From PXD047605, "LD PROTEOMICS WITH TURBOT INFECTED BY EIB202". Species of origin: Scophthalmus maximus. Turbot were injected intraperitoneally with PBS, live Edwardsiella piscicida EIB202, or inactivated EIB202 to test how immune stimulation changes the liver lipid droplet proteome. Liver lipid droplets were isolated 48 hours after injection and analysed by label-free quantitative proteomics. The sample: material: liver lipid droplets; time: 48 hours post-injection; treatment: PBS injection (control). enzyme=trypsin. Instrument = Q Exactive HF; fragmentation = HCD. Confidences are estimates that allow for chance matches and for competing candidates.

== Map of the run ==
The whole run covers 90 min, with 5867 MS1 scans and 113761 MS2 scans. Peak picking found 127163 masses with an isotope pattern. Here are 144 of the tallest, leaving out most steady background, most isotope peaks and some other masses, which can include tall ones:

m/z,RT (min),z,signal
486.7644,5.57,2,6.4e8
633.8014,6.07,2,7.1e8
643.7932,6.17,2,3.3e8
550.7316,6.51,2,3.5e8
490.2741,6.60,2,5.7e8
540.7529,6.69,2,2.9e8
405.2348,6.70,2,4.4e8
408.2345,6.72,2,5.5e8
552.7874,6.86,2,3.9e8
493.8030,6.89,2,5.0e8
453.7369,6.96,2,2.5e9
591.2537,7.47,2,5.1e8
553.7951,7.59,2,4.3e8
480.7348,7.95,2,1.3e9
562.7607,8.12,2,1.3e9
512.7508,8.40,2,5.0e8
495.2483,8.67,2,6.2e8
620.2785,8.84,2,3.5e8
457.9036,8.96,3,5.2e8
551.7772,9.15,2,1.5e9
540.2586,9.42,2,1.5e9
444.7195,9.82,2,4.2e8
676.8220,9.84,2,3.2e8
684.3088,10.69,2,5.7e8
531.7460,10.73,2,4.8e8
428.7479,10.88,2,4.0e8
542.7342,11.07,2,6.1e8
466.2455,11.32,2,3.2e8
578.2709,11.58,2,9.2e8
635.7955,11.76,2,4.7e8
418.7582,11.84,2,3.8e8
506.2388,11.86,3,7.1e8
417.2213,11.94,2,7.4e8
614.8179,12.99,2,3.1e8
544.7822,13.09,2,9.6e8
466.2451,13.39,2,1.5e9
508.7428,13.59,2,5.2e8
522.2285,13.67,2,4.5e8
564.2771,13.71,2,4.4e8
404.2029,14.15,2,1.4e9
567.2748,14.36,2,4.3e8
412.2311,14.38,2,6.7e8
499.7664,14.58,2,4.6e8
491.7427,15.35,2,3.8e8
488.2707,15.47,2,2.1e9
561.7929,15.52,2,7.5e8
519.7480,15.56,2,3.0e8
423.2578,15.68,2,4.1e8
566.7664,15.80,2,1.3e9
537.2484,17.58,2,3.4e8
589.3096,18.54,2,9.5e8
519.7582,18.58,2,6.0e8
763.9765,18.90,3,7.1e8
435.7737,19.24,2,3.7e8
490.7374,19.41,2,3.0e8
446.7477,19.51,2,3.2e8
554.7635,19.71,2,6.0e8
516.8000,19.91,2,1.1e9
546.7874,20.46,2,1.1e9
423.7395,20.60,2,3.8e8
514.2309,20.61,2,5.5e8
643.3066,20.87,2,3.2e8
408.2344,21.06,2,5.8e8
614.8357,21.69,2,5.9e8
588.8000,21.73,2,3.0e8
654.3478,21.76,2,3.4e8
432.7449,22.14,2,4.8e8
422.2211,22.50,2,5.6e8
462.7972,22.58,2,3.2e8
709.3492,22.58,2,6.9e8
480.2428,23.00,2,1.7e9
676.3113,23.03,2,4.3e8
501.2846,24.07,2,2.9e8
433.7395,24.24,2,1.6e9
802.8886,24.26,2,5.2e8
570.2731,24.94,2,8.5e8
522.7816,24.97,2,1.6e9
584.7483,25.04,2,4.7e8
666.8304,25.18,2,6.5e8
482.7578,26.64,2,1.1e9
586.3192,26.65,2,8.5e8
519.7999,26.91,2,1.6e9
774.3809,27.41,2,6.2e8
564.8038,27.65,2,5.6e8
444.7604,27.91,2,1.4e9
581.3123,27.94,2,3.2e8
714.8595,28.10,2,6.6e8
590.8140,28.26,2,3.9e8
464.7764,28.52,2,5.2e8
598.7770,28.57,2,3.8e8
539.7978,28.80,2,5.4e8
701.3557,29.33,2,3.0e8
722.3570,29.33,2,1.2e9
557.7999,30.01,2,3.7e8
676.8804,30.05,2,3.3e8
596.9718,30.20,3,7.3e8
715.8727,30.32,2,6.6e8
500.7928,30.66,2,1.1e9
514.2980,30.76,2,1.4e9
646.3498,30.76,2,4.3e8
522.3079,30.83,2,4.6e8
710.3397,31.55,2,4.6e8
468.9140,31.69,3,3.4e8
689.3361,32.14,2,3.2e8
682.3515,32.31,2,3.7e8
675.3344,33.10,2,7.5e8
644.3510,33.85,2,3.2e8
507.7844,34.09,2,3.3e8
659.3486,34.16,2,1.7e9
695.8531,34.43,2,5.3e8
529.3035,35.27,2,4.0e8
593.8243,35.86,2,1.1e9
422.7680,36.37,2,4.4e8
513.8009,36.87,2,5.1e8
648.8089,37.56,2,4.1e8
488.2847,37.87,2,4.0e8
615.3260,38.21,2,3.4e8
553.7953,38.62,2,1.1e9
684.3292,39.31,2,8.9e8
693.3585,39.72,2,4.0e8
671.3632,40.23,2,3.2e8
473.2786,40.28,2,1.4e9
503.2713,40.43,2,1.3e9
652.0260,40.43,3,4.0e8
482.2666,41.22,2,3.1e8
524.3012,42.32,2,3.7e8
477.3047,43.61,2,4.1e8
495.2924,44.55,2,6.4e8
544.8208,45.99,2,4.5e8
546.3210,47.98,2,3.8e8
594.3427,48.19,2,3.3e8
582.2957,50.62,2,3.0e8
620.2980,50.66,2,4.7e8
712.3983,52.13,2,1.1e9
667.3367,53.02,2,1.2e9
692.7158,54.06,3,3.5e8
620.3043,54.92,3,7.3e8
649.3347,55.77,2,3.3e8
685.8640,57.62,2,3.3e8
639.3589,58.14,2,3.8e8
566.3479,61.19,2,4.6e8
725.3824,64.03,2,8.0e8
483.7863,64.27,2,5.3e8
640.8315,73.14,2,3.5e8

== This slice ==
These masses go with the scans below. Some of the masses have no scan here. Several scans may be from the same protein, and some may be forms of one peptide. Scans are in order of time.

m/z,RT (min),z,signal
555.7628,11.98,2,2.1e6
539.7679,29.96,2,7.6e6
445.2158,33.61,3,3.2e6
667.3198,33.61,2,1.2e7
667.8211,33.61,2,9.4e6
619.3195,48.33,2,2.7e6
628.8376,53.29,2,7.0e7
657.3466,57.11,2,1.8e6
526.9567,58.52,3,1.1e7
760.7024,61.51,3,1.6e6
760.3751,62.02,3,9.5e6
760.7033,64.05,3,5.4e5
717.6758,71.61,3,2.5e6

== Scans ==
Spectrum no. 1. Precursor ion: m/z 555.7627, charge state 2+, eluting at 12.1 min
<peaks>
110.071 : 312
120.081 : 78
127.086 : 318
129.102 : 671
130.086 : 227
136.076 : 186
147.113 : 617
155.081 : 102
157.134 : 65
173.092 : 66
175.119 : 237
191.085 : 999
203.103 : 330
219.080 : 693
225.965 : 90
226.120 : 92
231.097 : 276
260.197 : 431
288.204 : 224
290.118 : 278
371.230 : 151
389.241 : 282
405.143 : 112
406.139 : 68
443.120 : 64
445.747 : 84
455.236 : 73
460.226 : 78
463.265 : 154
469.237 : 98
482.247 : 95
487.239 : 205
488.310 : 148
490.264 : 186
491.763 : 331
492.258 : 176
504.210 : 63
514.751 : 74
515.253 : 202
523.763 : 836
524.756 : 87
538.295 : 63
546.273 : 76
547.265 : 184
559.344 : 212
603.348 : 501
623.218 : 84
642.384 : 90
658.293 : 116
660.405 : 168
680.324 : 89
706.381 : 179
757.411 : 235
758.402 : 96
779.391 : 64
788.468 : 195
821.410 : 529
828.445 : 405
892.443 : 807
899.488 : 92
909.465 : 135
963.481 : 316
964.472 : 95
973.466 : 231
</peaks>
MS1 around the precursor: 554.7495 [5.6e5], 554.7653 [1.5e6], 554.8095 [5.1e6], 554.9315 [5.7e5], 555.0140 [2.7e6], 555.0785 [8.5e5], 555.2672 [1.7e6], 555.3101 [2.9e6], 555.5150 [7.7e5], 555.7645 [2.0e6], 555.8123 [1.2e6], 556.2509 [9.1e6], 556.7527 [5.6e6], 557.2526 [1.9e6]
Fragment assignments: y1 = 147.113 | y2 = 260.197 | y3 = 389.241 | y4 = 488.310 | y5 = 559.344 | y6 = 706.381 | y7 = 821.410 | y8 = 892.443 | y9 = 963.481 | y9²⁺ = 482.247 | b2 = 219.080 | b3 = 290.118 | b4 = 405.143 | b6 = 623.218 | y1-H2O = 129.102 | y1-NH3 = 130.086 | y3-H2O = 371.230 | y6-CH4SO = 642.384 | y7-CH4SO = 757.411 | y8-CH4SO = 828.445 | y9-CH4SO = 899.488 | b2-CH4SO = 155.081 | b3-CH4SO = 226.120 | a2 = 191.085 | precursor-CH4SO²⁺ = 523.763
Peptide matches:
- M[Oxidation]AADM[Oxidation]AVELK | 99%

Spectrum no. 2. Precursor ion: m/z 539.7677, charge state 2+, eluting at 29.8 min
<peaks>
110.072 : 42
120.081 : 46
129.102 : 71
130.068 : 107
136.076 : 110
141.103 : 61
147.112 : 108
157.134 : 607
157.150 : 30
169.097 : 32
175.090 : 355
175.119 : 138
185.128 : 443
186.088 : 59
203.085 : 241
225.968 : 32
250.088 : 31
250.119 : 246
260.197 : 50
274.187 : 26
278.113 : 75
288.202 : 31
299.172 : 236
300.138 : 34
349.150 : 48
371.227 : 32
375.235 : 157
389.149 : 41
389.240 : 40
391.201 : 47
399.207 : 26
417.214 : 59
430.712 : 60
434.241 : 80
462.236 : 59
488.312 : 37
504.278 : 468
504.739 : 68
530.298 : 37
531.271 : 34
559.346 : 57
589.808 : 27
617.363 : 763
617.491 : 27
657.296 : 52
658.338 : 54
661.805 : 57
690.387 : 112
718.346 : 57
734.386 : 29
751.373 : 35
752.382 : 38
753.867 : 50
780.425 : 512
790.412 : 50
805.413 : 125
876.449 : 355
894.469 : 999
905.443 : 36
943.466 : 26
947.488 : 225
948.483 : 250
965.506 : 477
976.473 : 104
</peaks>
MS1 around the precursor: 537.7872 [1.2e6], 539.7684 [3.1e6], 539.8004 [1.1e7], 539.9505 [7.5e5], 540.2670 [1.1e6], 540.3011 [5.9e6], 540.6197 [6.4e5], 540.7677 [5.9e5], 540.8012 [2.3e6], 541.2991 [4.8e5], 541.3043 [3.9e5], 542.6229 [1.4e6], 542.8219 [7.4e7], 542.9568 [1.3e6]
Compared with scan 1, the neutral mass is about 31.99 Da lighter. The peaks in common include that scan's y1, y2, y3, y4 and y5.
Fragment assignments: y1 = 147.112 | y2 = 260.197 | y3 = 389.240 | y4 = 488.312 | y5 = 559.346 | y6 = 690.387 | y7 = 805.413 | y8 = 876.449 | y9 = 947.488 | b2 = 203.085 | b4 = 389.149 | y1-H2O = 129.102 | y3-H2O = 371.227 | a2 = 175.090
Peptide matches:
- MAADMAVELK | 99%
Further peaks fit a co-eluting peptide: LANYLETVR [z=2] - y1 = 175.119 | b2 = 185.128 | y2 = 274.187 | b3 = 299.172 | y3 = 375.235 | b4 = 462.236 | y4 = 504.278 | y5 = 617.363 | y6 = 780.425 | y7 = 894.469 | y8 = 965.506

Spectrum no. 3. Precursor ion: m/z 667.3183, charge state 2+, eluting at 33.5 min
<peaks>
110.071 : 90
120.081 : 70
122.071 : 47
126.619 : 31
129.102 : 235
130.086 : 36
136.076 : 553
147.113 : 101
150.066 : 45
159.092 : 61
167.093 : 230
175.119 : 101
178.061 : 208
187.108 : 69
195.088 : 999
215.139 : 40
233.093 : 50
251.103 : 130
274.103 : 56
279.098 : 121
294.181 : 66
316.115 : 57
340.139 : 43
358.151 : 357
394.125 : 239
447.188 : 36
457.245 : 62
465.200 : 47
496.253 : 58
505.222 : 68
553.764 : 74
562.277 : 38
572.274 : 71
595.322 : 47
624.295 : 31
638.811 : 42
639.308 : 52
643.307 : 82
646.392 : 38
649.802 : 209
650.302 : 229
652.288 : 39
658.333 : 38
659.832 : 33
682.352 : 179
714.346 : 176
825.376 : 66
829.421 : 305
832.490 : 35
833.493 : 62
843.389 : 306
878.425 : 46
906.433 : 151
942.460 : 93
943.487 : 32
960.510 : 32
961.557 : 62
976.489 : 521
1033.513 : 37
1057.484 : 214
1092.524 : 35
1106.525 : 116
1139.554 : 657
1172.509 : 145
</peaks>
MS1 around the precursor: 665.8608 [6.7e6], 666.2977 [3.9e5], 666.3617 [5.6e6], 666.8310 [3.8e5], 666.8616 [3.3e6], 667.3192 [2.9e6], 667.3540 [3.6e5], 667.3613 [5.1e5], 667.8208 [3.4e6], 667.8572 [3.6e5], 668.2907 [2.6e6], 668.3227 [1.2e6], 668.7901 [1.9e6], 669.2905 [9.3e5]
Fragment assignments: y1 = 175.119 | y4 = 496.253 | y5 = 595.322 | y6 = 682.352 | y7 = 829.421 | y8 = 976.489 | y9 = 1139.554 | y10²⁺ = 638.811 | b2 = 195.088 | b3 = 358.151 | b4 = 505.222 | b5 = 652.288 | b3-H2O = 340.139 | a2 = 167.093 | a5 = 624.295 | SV internal = 187.108 | immonium H = 110.071 | immonium F = 120.081 | immonium Y = 136.076 | y10²⁺ 13C = 639.308
Peptide matches:
- GHYFFSVYASR | 99%

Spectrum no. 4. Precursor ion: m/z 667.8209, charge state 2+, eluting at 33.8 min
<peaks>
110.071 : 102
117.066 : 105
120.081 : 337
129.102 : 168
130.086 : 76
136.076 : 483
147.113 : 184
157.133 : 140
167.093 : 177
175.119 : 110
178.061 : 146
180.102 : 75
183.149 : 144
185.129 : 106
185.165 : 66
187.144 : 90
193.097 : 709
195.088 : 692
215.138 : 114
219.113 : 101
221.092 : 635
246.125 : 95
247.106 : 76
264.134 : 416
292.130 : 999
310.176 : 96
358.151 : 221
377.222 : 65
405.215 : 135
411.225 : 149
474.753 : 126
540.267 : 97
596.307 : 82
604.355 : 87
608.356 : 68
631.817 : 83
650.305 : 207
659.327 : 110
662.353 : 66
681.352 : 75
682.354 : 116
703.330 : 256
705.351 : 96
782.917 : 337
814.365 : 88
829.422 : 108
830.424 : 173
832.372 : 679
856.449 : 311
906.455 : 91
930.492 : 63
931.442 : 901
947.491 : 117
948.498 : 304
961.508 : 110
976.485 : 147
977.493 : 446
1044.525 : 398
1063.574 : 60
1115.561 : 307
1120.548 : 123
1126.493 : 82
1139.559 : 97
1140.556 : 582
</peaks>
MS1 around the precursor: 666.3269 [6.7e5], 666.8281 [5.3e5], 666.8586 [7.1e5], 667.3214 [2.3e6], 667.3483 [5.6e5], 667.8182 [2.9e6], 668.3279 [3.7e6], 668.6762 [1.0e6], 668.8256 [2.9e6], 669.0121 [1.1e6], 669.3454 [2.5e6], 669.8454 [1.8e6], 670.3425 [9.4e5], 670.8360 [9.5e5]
Fragment assignments: y1 = 175.119 | y6 = 682.354 | y7 = 829.422 | y8 = 976.485 | y9 = 1139.559 | b2 = 195.088 | b3 = 358.151 | a2 = 167.093 | immonium H = 110.071 | immonium F = 120.081 | immonium Y = 136.076 | y7 13C = 830.424 | y8 13C = 977.493 | y9 13C = 1140.556
Peptide matches:
- GHYFFSVYASR as its M+1 isotope | 80%
- another sequence or form | 20%

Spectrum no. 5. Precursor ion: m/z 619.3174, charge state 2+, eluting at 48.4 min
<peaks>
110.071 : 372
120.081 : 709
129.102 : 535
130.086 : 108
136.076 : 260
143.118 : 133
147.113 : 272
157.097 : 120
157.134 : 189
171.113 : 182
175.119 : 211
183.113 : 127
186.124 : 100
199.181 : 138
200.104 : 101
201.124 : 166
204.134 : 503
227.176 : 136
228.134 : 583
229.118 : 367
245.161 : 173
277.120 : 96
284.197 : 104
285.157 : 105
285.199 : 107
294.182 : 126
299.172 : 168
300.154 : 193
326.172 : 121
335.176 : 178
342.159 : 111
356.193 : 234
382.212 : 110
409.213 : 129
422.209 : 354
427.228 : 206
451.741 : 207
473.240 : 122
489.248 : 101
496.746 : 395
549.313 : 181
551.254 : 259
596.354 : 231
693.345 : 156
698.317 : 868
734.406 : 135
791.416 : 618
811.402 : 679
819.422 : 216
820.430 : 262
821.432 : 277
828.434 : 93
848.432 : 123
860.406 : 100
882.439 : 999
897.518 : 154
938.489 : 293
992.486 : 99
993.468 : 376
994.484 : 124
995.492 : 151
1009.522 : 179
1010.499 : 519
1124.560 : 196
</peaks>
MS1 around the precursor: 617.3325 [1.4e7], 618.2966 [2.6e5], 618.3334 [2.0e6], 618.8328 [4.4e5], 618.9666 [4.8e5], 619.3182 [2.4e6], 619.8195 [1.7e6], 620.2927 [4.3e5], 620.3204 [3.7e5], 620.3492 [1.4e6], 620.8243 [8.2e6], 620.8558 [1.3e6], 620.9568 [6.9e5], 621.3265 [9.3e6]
Fragment assignments: y1 = 147.113 | y2 = 204.134 | y3 = 335.176 | y4 = 422.209 | y5 = 551.254 | y6 = 698.317 | y7 = 811.402 | y8 = 882.439 | y9 = 1010.499 | b3 = 228.134 | b4 = 356.193 | b5 = 427.228 | y1-H2O = 129.102 | y1-NH3 = 130.086 | y2-H2O = 186.124 | y9-H2O = 992.486 | y9-NH3 = 993.468 | y9-H2O²⁺ = 496.746 | GV internal = 157.097 | QA internal = 200.104 | FE internal = 277.120 | GVQ internal = 285.157 | VQA internal = 299.172 | immonium F = 120.081
Peptide matches:
- AGVQAIFESMGK | 99%

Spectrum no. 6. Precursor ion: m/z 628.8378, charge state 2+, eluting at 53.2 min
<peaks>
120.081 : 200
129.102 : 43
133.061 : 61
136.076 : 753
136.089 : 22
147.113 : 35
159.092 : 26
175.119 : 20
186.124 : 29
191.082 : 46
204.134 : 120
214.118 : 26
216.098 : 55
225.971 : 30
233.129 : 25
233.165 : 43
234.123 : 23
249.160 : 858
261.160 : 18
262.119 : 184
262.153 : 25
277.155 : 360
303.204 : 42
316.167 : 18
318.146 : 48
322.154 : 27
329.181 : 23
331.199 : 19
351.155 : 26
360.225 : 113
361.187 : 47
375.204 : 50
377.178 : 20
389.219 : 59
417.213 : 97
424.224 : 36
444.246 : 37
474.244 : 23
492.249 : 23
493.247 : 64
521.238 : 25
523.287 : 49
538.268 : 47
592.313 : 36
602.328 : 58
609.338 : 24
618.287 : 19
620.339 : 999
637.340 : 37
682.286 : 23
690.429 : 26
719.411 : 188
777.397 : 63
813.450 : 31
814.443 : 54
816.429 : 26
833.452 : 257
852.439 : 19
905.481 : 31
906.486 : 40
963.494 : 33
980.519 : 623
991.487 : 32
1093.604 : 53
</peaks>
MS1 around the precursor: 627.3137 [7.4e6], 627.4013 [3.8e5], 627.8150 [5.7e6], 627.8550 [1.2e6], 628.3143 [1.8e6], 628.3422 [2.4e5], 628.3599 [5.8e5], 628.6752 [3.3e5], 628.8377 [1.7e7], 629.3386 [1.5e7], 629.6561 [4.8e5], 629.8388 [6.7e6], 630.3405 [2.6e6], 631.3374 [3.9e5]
Fragment assignments: y1 = 147.113 | y2 = 204.134 | y3 = 303.204 | y4 = 360.225 | y5 = 523.287 | y6 = 620.339 | y7 = 719.411 | y8 = 833.452 | y9 = 980.519 | y10 = 1093.604 | b2 = 277.155 | b3 = 424.224 | b4 = 538.268 | b5 = 637.340 | y1-H2O = 129.102 | y2-H2O = 186.124 | y8-NH3 = 816.429 | y9-NH3 = 963.494 | b4-NH3 = 521.238 | a2 = 249.160 | a5 = 609.338 | NV internal = 214.118 | LF-CO internal = 233.165 | FN-CO internal = 234.123 | LF internal = 261.160 | FN internal = 262.119 | PYG internal = 318.146 | FNV internal = 361.187 | LFN internal = 375.204 | VPYG internal = 417.213 | immonium F = 120.081 | immonium Y = 136.076
Peptide matches:
- YLFNVPYGVGK | 99%

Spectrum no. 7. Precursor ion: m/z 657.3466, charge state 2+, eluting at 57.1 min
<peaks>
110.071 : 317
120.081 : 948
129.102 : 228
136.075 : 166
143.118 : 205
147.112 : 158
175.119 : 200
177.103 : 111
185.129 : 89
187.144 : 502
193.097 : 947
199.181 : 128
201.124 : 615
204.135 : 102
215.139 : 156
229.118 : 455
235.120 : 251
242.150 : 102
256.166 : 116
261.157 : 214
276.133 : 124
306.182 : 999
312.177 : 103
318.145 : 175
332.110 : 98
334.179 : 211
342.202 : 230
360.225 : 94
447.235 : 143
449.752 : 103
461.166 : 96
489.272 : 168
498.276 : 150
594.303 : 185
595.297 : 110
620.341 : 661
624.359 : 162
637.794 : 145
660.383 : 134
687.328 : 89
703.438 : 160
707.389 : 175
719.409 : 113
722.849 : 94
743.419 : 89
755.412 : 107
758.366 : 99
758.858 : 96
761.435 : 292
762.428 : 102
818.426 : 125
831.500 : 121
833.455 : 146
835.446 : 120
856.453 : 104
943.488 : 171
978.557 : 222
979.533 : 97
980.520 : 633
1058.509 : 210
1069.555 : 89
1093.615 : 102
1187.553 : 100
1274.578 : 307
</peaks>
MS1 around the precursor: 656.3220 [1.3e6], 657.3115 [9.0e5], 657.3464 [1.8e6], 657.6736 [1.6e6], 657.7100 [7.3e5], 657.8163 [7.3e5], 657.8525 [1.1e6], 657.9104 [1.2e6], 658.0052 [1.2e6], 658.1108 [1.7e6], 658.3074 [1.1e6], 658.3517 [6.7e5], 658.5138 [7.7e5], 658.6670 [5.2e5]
Compared with scan 6, the neutral mass is about 57.02 Da heavier. The peaks in common include that scan's y1, y2, y4, y6, y7, y8, y9 and y10. Moved by the same mass: that scan's b2 to 334.179, b4 to 595.297.
Fragment assignments: y1 = 147.112 | y2 = 204.135 | y4 = 360.225 | y6 = 620.341 | y7 = 719.409 | y8 = 833.455 | y9 = 980.520 | y10 = 1093.615 | b2 = 334.179 | b4 = 595.297 | y1-H2O = 129.102 | a1 = 193.097 | a2 = 306.182 | PYG internal = 318.145 | immonium F = 120.081 | immonium Y = 136.075
Peptide matches:
- [Carbamidomethyl]-YLFNVPYGVGK | 85%
- another sequence or form | 15%

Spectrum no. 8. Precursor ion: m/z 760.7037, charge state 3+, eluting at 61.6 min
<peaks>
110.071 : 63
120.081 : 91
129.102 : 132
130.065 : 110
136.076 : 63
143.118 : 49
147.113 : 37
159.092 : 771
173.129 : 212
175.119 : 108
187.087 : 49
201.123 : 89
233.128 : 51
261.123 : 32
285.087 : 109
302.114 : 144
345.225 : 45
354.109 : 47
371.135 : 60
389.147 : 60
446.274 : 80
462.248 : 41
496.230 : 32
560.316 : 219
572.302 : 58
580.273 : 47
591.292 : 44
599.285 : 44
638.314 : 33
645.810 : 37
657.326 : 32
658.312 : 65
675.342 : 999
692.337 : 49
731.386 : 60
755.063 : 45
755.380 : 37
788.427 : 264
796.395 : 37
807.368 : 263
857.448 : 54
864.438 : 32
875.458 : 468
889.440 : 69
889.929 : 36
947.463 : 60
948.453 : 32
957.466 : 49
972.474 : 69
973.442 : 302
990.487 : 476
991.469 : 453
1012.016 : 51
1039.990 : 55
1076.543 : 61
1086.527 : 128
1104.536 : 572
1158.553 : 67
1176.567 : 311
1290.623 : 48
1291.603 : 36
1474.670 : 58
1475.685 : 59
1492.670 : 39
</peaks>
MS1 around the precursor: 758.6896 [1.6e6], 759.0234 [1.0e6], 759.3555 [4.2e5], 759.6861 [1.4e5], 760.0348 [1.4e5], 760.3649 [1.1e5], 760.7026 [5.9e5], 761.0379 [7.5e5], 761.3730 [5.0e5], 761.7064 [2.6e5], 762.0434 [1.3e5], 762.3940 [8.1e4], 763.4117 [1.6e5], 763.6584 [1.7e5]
Fragment assignments: y1 = 175.119 | y3 = 345.225 | y4 = 446.274 | y5 = 560.316 | y6 = 675.342 | y7 = 788.427 | y8 = 875.458 | y9 = 990.487 | y10 = 1176.567 | b3 = 462.248 | b4 = 591.292 | b5 = 692.337 | b6 = 807.368 | b8²⁺ = 496.230 | b9 = 1104.536 | b10 = 1290.623 | b10²⁺ = 645.810 | b12 = 1492.670 | y6-H2O = 657.326 | y6-NH3 = 658.312 | y8-H2O = 857.448 | y9-H2O = 972.474 | y10-H2O = 1158.553 | y10-NH3²⁺ = 580.273 | b8-H2O = 973.442 | b9-H2O = 1086.527 | b12-H2O = 1474.670 | a9 = 1076.543 | SI-CO internal = 173.129 | SI internal = 201.123 | WD internal = 302.114 | WDS-H2O internal = 371.135 | WDS internal = 389.147 | PSIWD internal = 599.285 | immonium F = 120.081 | immonium W = 159.092 | b12-H2O 13C = 1475.685
Peptide matches:
- KFWETDPSIWDSIN[Deamidated]NTGLR | 98%

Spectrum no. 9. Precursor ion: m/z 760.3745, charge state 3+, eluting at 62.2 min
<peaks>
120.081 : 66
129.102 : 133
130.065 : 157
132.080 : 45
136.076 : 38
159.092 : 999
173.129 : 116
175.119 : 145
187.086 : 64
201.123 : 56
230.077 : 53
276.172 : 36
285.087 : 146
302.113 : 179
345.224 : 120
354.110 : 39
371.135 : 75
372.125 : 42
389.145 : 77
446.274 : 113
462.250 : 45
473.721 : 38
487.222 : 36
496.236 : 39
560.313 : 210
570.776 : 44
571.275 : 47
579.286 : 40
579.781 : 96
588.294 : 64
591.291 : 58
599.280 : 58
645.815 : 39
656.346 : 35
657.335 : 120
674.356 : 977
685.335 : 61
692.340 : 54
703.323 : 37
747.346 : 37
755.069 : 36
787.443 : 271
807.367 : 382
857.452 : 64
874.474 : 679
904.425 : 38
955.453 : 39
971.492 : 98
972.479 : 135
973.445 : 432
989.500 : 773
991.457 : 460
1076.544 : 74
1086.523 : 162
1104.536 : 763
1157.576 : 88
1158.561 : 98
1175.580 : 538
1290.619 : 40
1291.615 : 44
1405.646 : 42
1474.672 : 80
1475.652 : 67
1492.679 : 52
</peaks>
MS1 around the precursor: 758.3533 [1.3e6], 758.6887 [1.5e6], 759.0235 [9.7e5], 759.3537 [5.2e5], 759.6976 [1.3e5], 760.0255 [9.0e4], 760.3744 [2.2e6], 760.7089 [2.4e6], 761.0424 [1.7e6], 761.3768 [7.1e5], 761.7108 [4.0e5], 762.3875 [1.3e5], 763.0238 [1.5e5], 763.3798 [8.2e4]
Against scan 8, this peptide measures about 0.99 Da lighter. The peaks in common include scan 8's b9, b10, b10²⁺, b12, y1, y3, y4 and y5. Shifted by that mass: scan 8's y6 to 674.356, y7 to 787.443, y8 to 874.474, y9 to 989.500, y10 to 1175.580.
Fragment assignments: y1 = 175.119 | y3 = 345.224 | y4 = 446.274 | y5 = 560.313 | y6 = 674.356 | y7 = 787.443 | y8 = 874.474 | y9 = 989.500 | y10 = 1175.580 | y10²⁺ = 588.294 | b2 = 276.172 | b3 = 462.250 | b4 = 591.291 | b5 = 692.340 | b6 = 807.367 | b7 = 904.425 | b8 = 991.457 | b8²⁺ = 496.236 | b9 = 1104.536 | b10 = 1290.619 | b10²⁺ = 645.815 | b11 = 1405.646 | b11²⁺ = 703.323 | b12 = 1492.679 | y6-H2O = 656.346 | y6-NH3 = 657.335 | y8-NH3 = 857.452 | y9-H2O = 971.492 | y9-NH3 = 972.479 | y10-H2O = 1157.576 | y10-NH3 = 1158.561 | y10-H2O²⁺ = 579.286 | y10-NH3²⁺ = 579.781 | b8-H2O = 973.445 | b8-H2O²⁺ = 487.222 | b9-H2O = 1086.523 | b12-H2O = 1474.672 | b12-NH3 = 1475.652 | a9 = 1076.544 | SI-CO internal = 173.129 | SI internal = 201.123 | WD internal = 302.113 | WDS-H2O internal = 371.135 | WDS internal = 389.145 | PSIWD internal = 599.280 | immonium F = 120.081 | immonium W = 159.092 | b10 13C = 1291.615
Peptide matches:
- KFWETDPSIWDSINNTGLR | 99%

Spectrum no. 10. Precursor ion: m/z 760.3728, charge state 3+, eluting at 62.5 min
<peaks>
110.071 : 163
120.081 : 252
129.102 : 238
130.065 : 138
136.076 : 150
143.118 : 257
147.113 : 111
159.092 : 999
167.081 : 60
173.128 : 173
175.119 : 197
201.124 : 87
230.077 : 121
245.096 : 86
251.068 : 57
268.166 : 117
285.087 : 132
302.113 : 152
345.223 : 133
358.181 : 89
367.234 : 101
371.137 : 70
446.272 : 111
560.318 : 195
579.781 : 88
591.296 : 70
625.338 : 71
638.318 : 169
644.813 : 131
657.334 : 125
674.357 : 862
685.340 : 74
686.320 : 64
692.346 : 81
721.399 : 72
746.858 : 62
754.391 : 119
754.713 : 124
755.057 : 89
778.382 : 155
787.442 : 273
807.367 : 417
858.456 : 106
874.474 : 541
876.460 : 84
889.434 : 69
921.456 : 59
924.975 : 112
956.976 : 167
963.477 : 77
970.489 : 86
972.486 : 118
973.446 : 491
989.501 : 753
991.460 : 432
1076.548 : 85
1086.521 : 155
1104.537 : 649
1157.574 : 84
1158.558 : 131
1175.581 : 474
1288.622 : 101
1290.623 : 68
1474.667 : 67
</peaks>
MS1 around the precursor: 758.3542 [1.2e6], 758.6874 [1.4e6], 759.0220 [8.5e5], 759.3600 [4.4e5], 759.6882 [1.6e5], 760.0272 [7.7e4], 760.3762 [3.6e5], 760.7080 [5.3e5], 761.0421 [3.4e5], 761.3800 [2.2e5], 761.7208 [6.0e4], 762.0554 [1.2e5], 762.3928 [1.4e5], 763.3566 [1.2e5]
The same precursor as scan 9 and at about the same time. Recurring here: scan 9's y3, y4, y5, y6, y7, y8, y9 and y10.
Fragment assignments: y1 = 175.119 | y3 = 345.223 | y4 = 446.272 | y5 = 560.318 | y6 = 674.357 | y7 = 787.442 | y8 = 874.474 | y9 = 989.501 | y10 = 1175.581 | b4 = 591.296 | b5 = 692.346 | b6 = 807.367 | b8 = 991.460 | b9 = 1104.537 | b10 = 1290.623 | y6-NH3 = 657.334 | y9-NH3 = 972.486 | y10-H2O = 1157.574 | y10-NH3 = 1158.558 | y10-NH3²⁺ = 579.781 | b8-H2O = 973.446 | b9-H2O = 1086.521 | b12-H2O = 1474.667 | a9 = 1076.548 | SI-CO internal = 173.128 | SI internal = 201.124 | WD internal = 302.113 | immonium F = 120.081 | immonium W = 159.092
Peptide matches:
- KFWETDPSIWDSINNTGLR | 99%

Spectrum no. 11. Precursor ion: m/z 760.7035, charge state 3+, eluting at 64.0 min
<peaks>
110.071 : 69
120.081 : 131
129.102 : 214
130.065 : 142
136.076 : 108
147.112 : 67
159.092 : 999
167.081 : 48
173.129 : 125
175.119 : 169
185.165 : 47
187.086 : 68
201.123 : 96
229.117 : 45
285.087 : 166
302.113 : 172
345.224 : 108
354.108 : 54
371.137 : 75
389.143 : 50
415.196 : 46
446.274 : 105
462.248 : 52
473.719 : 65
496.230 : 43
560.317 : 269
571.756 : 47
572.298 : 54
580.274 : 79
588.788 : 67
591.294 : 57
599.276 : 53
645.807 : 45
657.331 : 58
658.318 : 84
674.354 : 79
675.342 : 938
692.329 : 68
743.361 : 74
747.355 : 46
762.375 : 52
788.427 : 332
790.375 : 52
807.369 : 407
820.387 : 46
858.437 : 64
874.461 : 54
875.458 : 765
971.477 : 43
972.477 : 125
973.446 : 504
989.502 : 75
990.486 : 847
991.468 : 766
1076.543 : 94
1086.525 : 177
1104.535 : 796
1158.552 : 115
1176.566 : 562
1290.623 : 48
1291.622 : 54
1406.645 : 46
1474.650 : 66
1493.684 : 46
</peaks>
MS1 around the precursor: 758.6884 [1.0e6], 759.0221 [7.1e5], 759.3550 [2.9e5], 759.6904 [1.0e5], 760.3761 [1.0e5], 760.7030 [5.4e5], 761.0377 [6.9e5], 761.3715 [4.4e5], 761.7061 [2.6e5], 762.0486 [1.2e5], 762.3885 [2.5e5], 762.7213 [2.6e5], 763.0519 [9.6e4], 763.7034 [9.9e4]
Same precursor as scan 8, but 2 min later. Shared peaks include that scan's y3, y4, y5, y6, y7, y8, y9 and y10.
Fragment assignments: y1 = 175.119 | y3 = 345.224 | y4 = 446.274 | y5 = 560.317 | y6 = 675.342 | y7 = 788.427 | y8 = 875.458 | y9 = 990.486 | y10 = 1176.566 | y10²⁺ = 588.788 | b3 = 462.248 | b4 = 591.294 | b6 = 807.369 | b8²⁺ = 496.230 | b9 = 1104.535 | b10 = 1290.623 | b10²⁺ = 645.807 | y6-H2O = 657.331 | y6-NH3 = 658.318 | y8-NH3 = 858.437 | y9-H2O = 972.477 | y10-H2O = 1158.552 | y10-NH3²⁺ = 580.274 | b8-H2O = 973.446 | b9-H2O = 1086.525 | b12-H2O = 1474.650 | a9 = 1076.543 | SI-CO internal = 173.129 | SI internal = 201.123 | IN[Deamidated] internal = 229.117 | WD internal = 302.113 | WDS-H2O internal = 371.137 | WDS internal = 389.143 | IWD internal = 415.196 | immonium F = 120.081 | immonium W = 159.092 | b10 13C = 1291.622
Peptide matches:
- KFWETDPSIWDSIN[Deamidated]NTGLR | 98%

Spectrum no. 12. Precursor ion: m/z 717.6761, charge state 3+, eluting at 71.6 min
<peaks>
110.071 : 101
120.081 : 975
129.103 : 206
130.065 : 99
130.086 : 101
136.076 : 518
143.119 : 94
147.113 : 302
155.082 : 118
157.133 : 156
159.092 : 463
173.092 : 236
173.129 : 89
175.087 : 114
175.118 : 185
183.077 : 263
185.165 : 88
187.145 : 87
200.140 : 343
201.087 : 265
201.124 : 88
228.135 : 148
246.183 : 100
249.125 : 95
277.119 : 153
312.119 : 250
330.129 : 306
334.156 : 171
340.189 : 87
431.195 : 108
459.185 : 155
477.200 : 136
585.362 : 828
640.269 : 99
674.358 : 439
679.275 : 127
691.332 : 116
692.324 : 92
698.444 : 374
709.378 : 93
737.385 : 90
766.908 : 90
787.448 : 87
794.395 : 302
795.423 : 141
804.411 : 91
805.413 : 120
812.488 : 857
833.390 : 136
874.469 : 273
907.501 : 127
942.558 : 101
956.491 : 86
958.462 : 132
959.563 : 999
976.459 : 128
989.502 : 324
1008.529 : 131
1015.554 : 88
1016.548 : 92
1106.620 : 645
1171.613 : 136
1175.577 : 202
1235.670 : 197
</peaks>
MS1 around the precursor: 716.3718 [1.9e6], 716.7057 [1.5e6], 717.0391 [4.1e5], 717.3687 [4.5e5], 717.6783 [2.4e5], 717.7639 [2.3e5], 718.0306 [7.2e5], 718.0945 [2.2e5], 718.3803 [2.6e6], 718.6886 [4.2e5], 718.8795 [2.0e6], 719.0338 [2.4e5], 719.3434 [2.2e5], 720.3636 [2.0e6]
Relative to scan 10, the neutral mass is about 128.09 Da lighter. The peaks in common include scan 10's y1, y6, y7, y8, y9 and y10. Shifted by that mass: scan 10's b6 to 679.275 (b5 here), b9 to 976.459 (b8 here).
Fragment assignments: y1 = 175.118 | y6 = 674.358 | y7 = 787.448 | y8 = 874.469 | y9 = 989.502 | y10 = 1175.577 | y14²⁺ = 794.395 | b2 = 334.156 | b5 = 679.275 | b8 = 976.459 | immonium F = 120.081 | immonium W = 159.092
Peptide matches:
- FWETDPSIWDSINNTGLR | 99%
Further peaks fit a co-eluting peptide: EAEFFNLPELVK [z=2] - y1 = 147.113 | b2 = 201.087 | y2 = 246.183 | b3 = 330.129 | b4 = 477.200 | y5 = 585.362 | y6 = 698.444 | y7 = 812.488 | y8 = 959.563 | y9 = 1106.620 | y10 = 1235.670

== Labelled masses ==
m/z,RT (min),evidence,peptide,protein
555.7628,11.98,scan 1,M[Oxidation]AADM[Oxidation]AVELK,dhrs1
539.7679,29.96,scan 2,MAADMAVELK,dhrs1
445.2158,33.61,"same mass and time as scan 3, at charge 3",GHYFFSVYASR,dhrs1
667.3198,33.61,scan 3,GHYFFSVYASR,dhrs1
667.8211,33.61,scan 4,GHYFFSVYASR as its M+1 isotope (uncertain),"dhrs1, if the peptide is right"
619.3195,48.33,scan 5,AGVQAIFESMGK,dhrs1
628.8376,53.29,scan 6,YLFNVPYGVGK,dhrs1
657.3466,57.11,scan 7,[Carbamidomethyl]-YLFNVPYGVGK,dhrs1
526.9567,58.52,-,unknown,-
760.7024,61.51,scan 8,KFWETDPSIWDSIN[Deamidated]NTGLR,dhrs1
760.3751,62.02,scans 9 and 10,KFWETDPSIWDSINNTGLR,dhrs1
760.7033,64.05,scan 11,KFWETDPSIWDSIN[Deamidated]NTGLR,dhrs1
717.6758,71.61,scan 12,FWETDPSIWDSINNTGLR,dhrs1

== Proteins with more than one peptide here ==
- Scans 1, 2, 3, 5, 6, 7, 8, 9, 10, 11 and 12: 6 peptides of Dehydrogenase/reductase (SDR family) member 1 (dhrs1, A0A8D3DKA7). These scans cover residues 103-144, 165-175 and 181-190 of its 320 residues. Scan 4 may belong here too.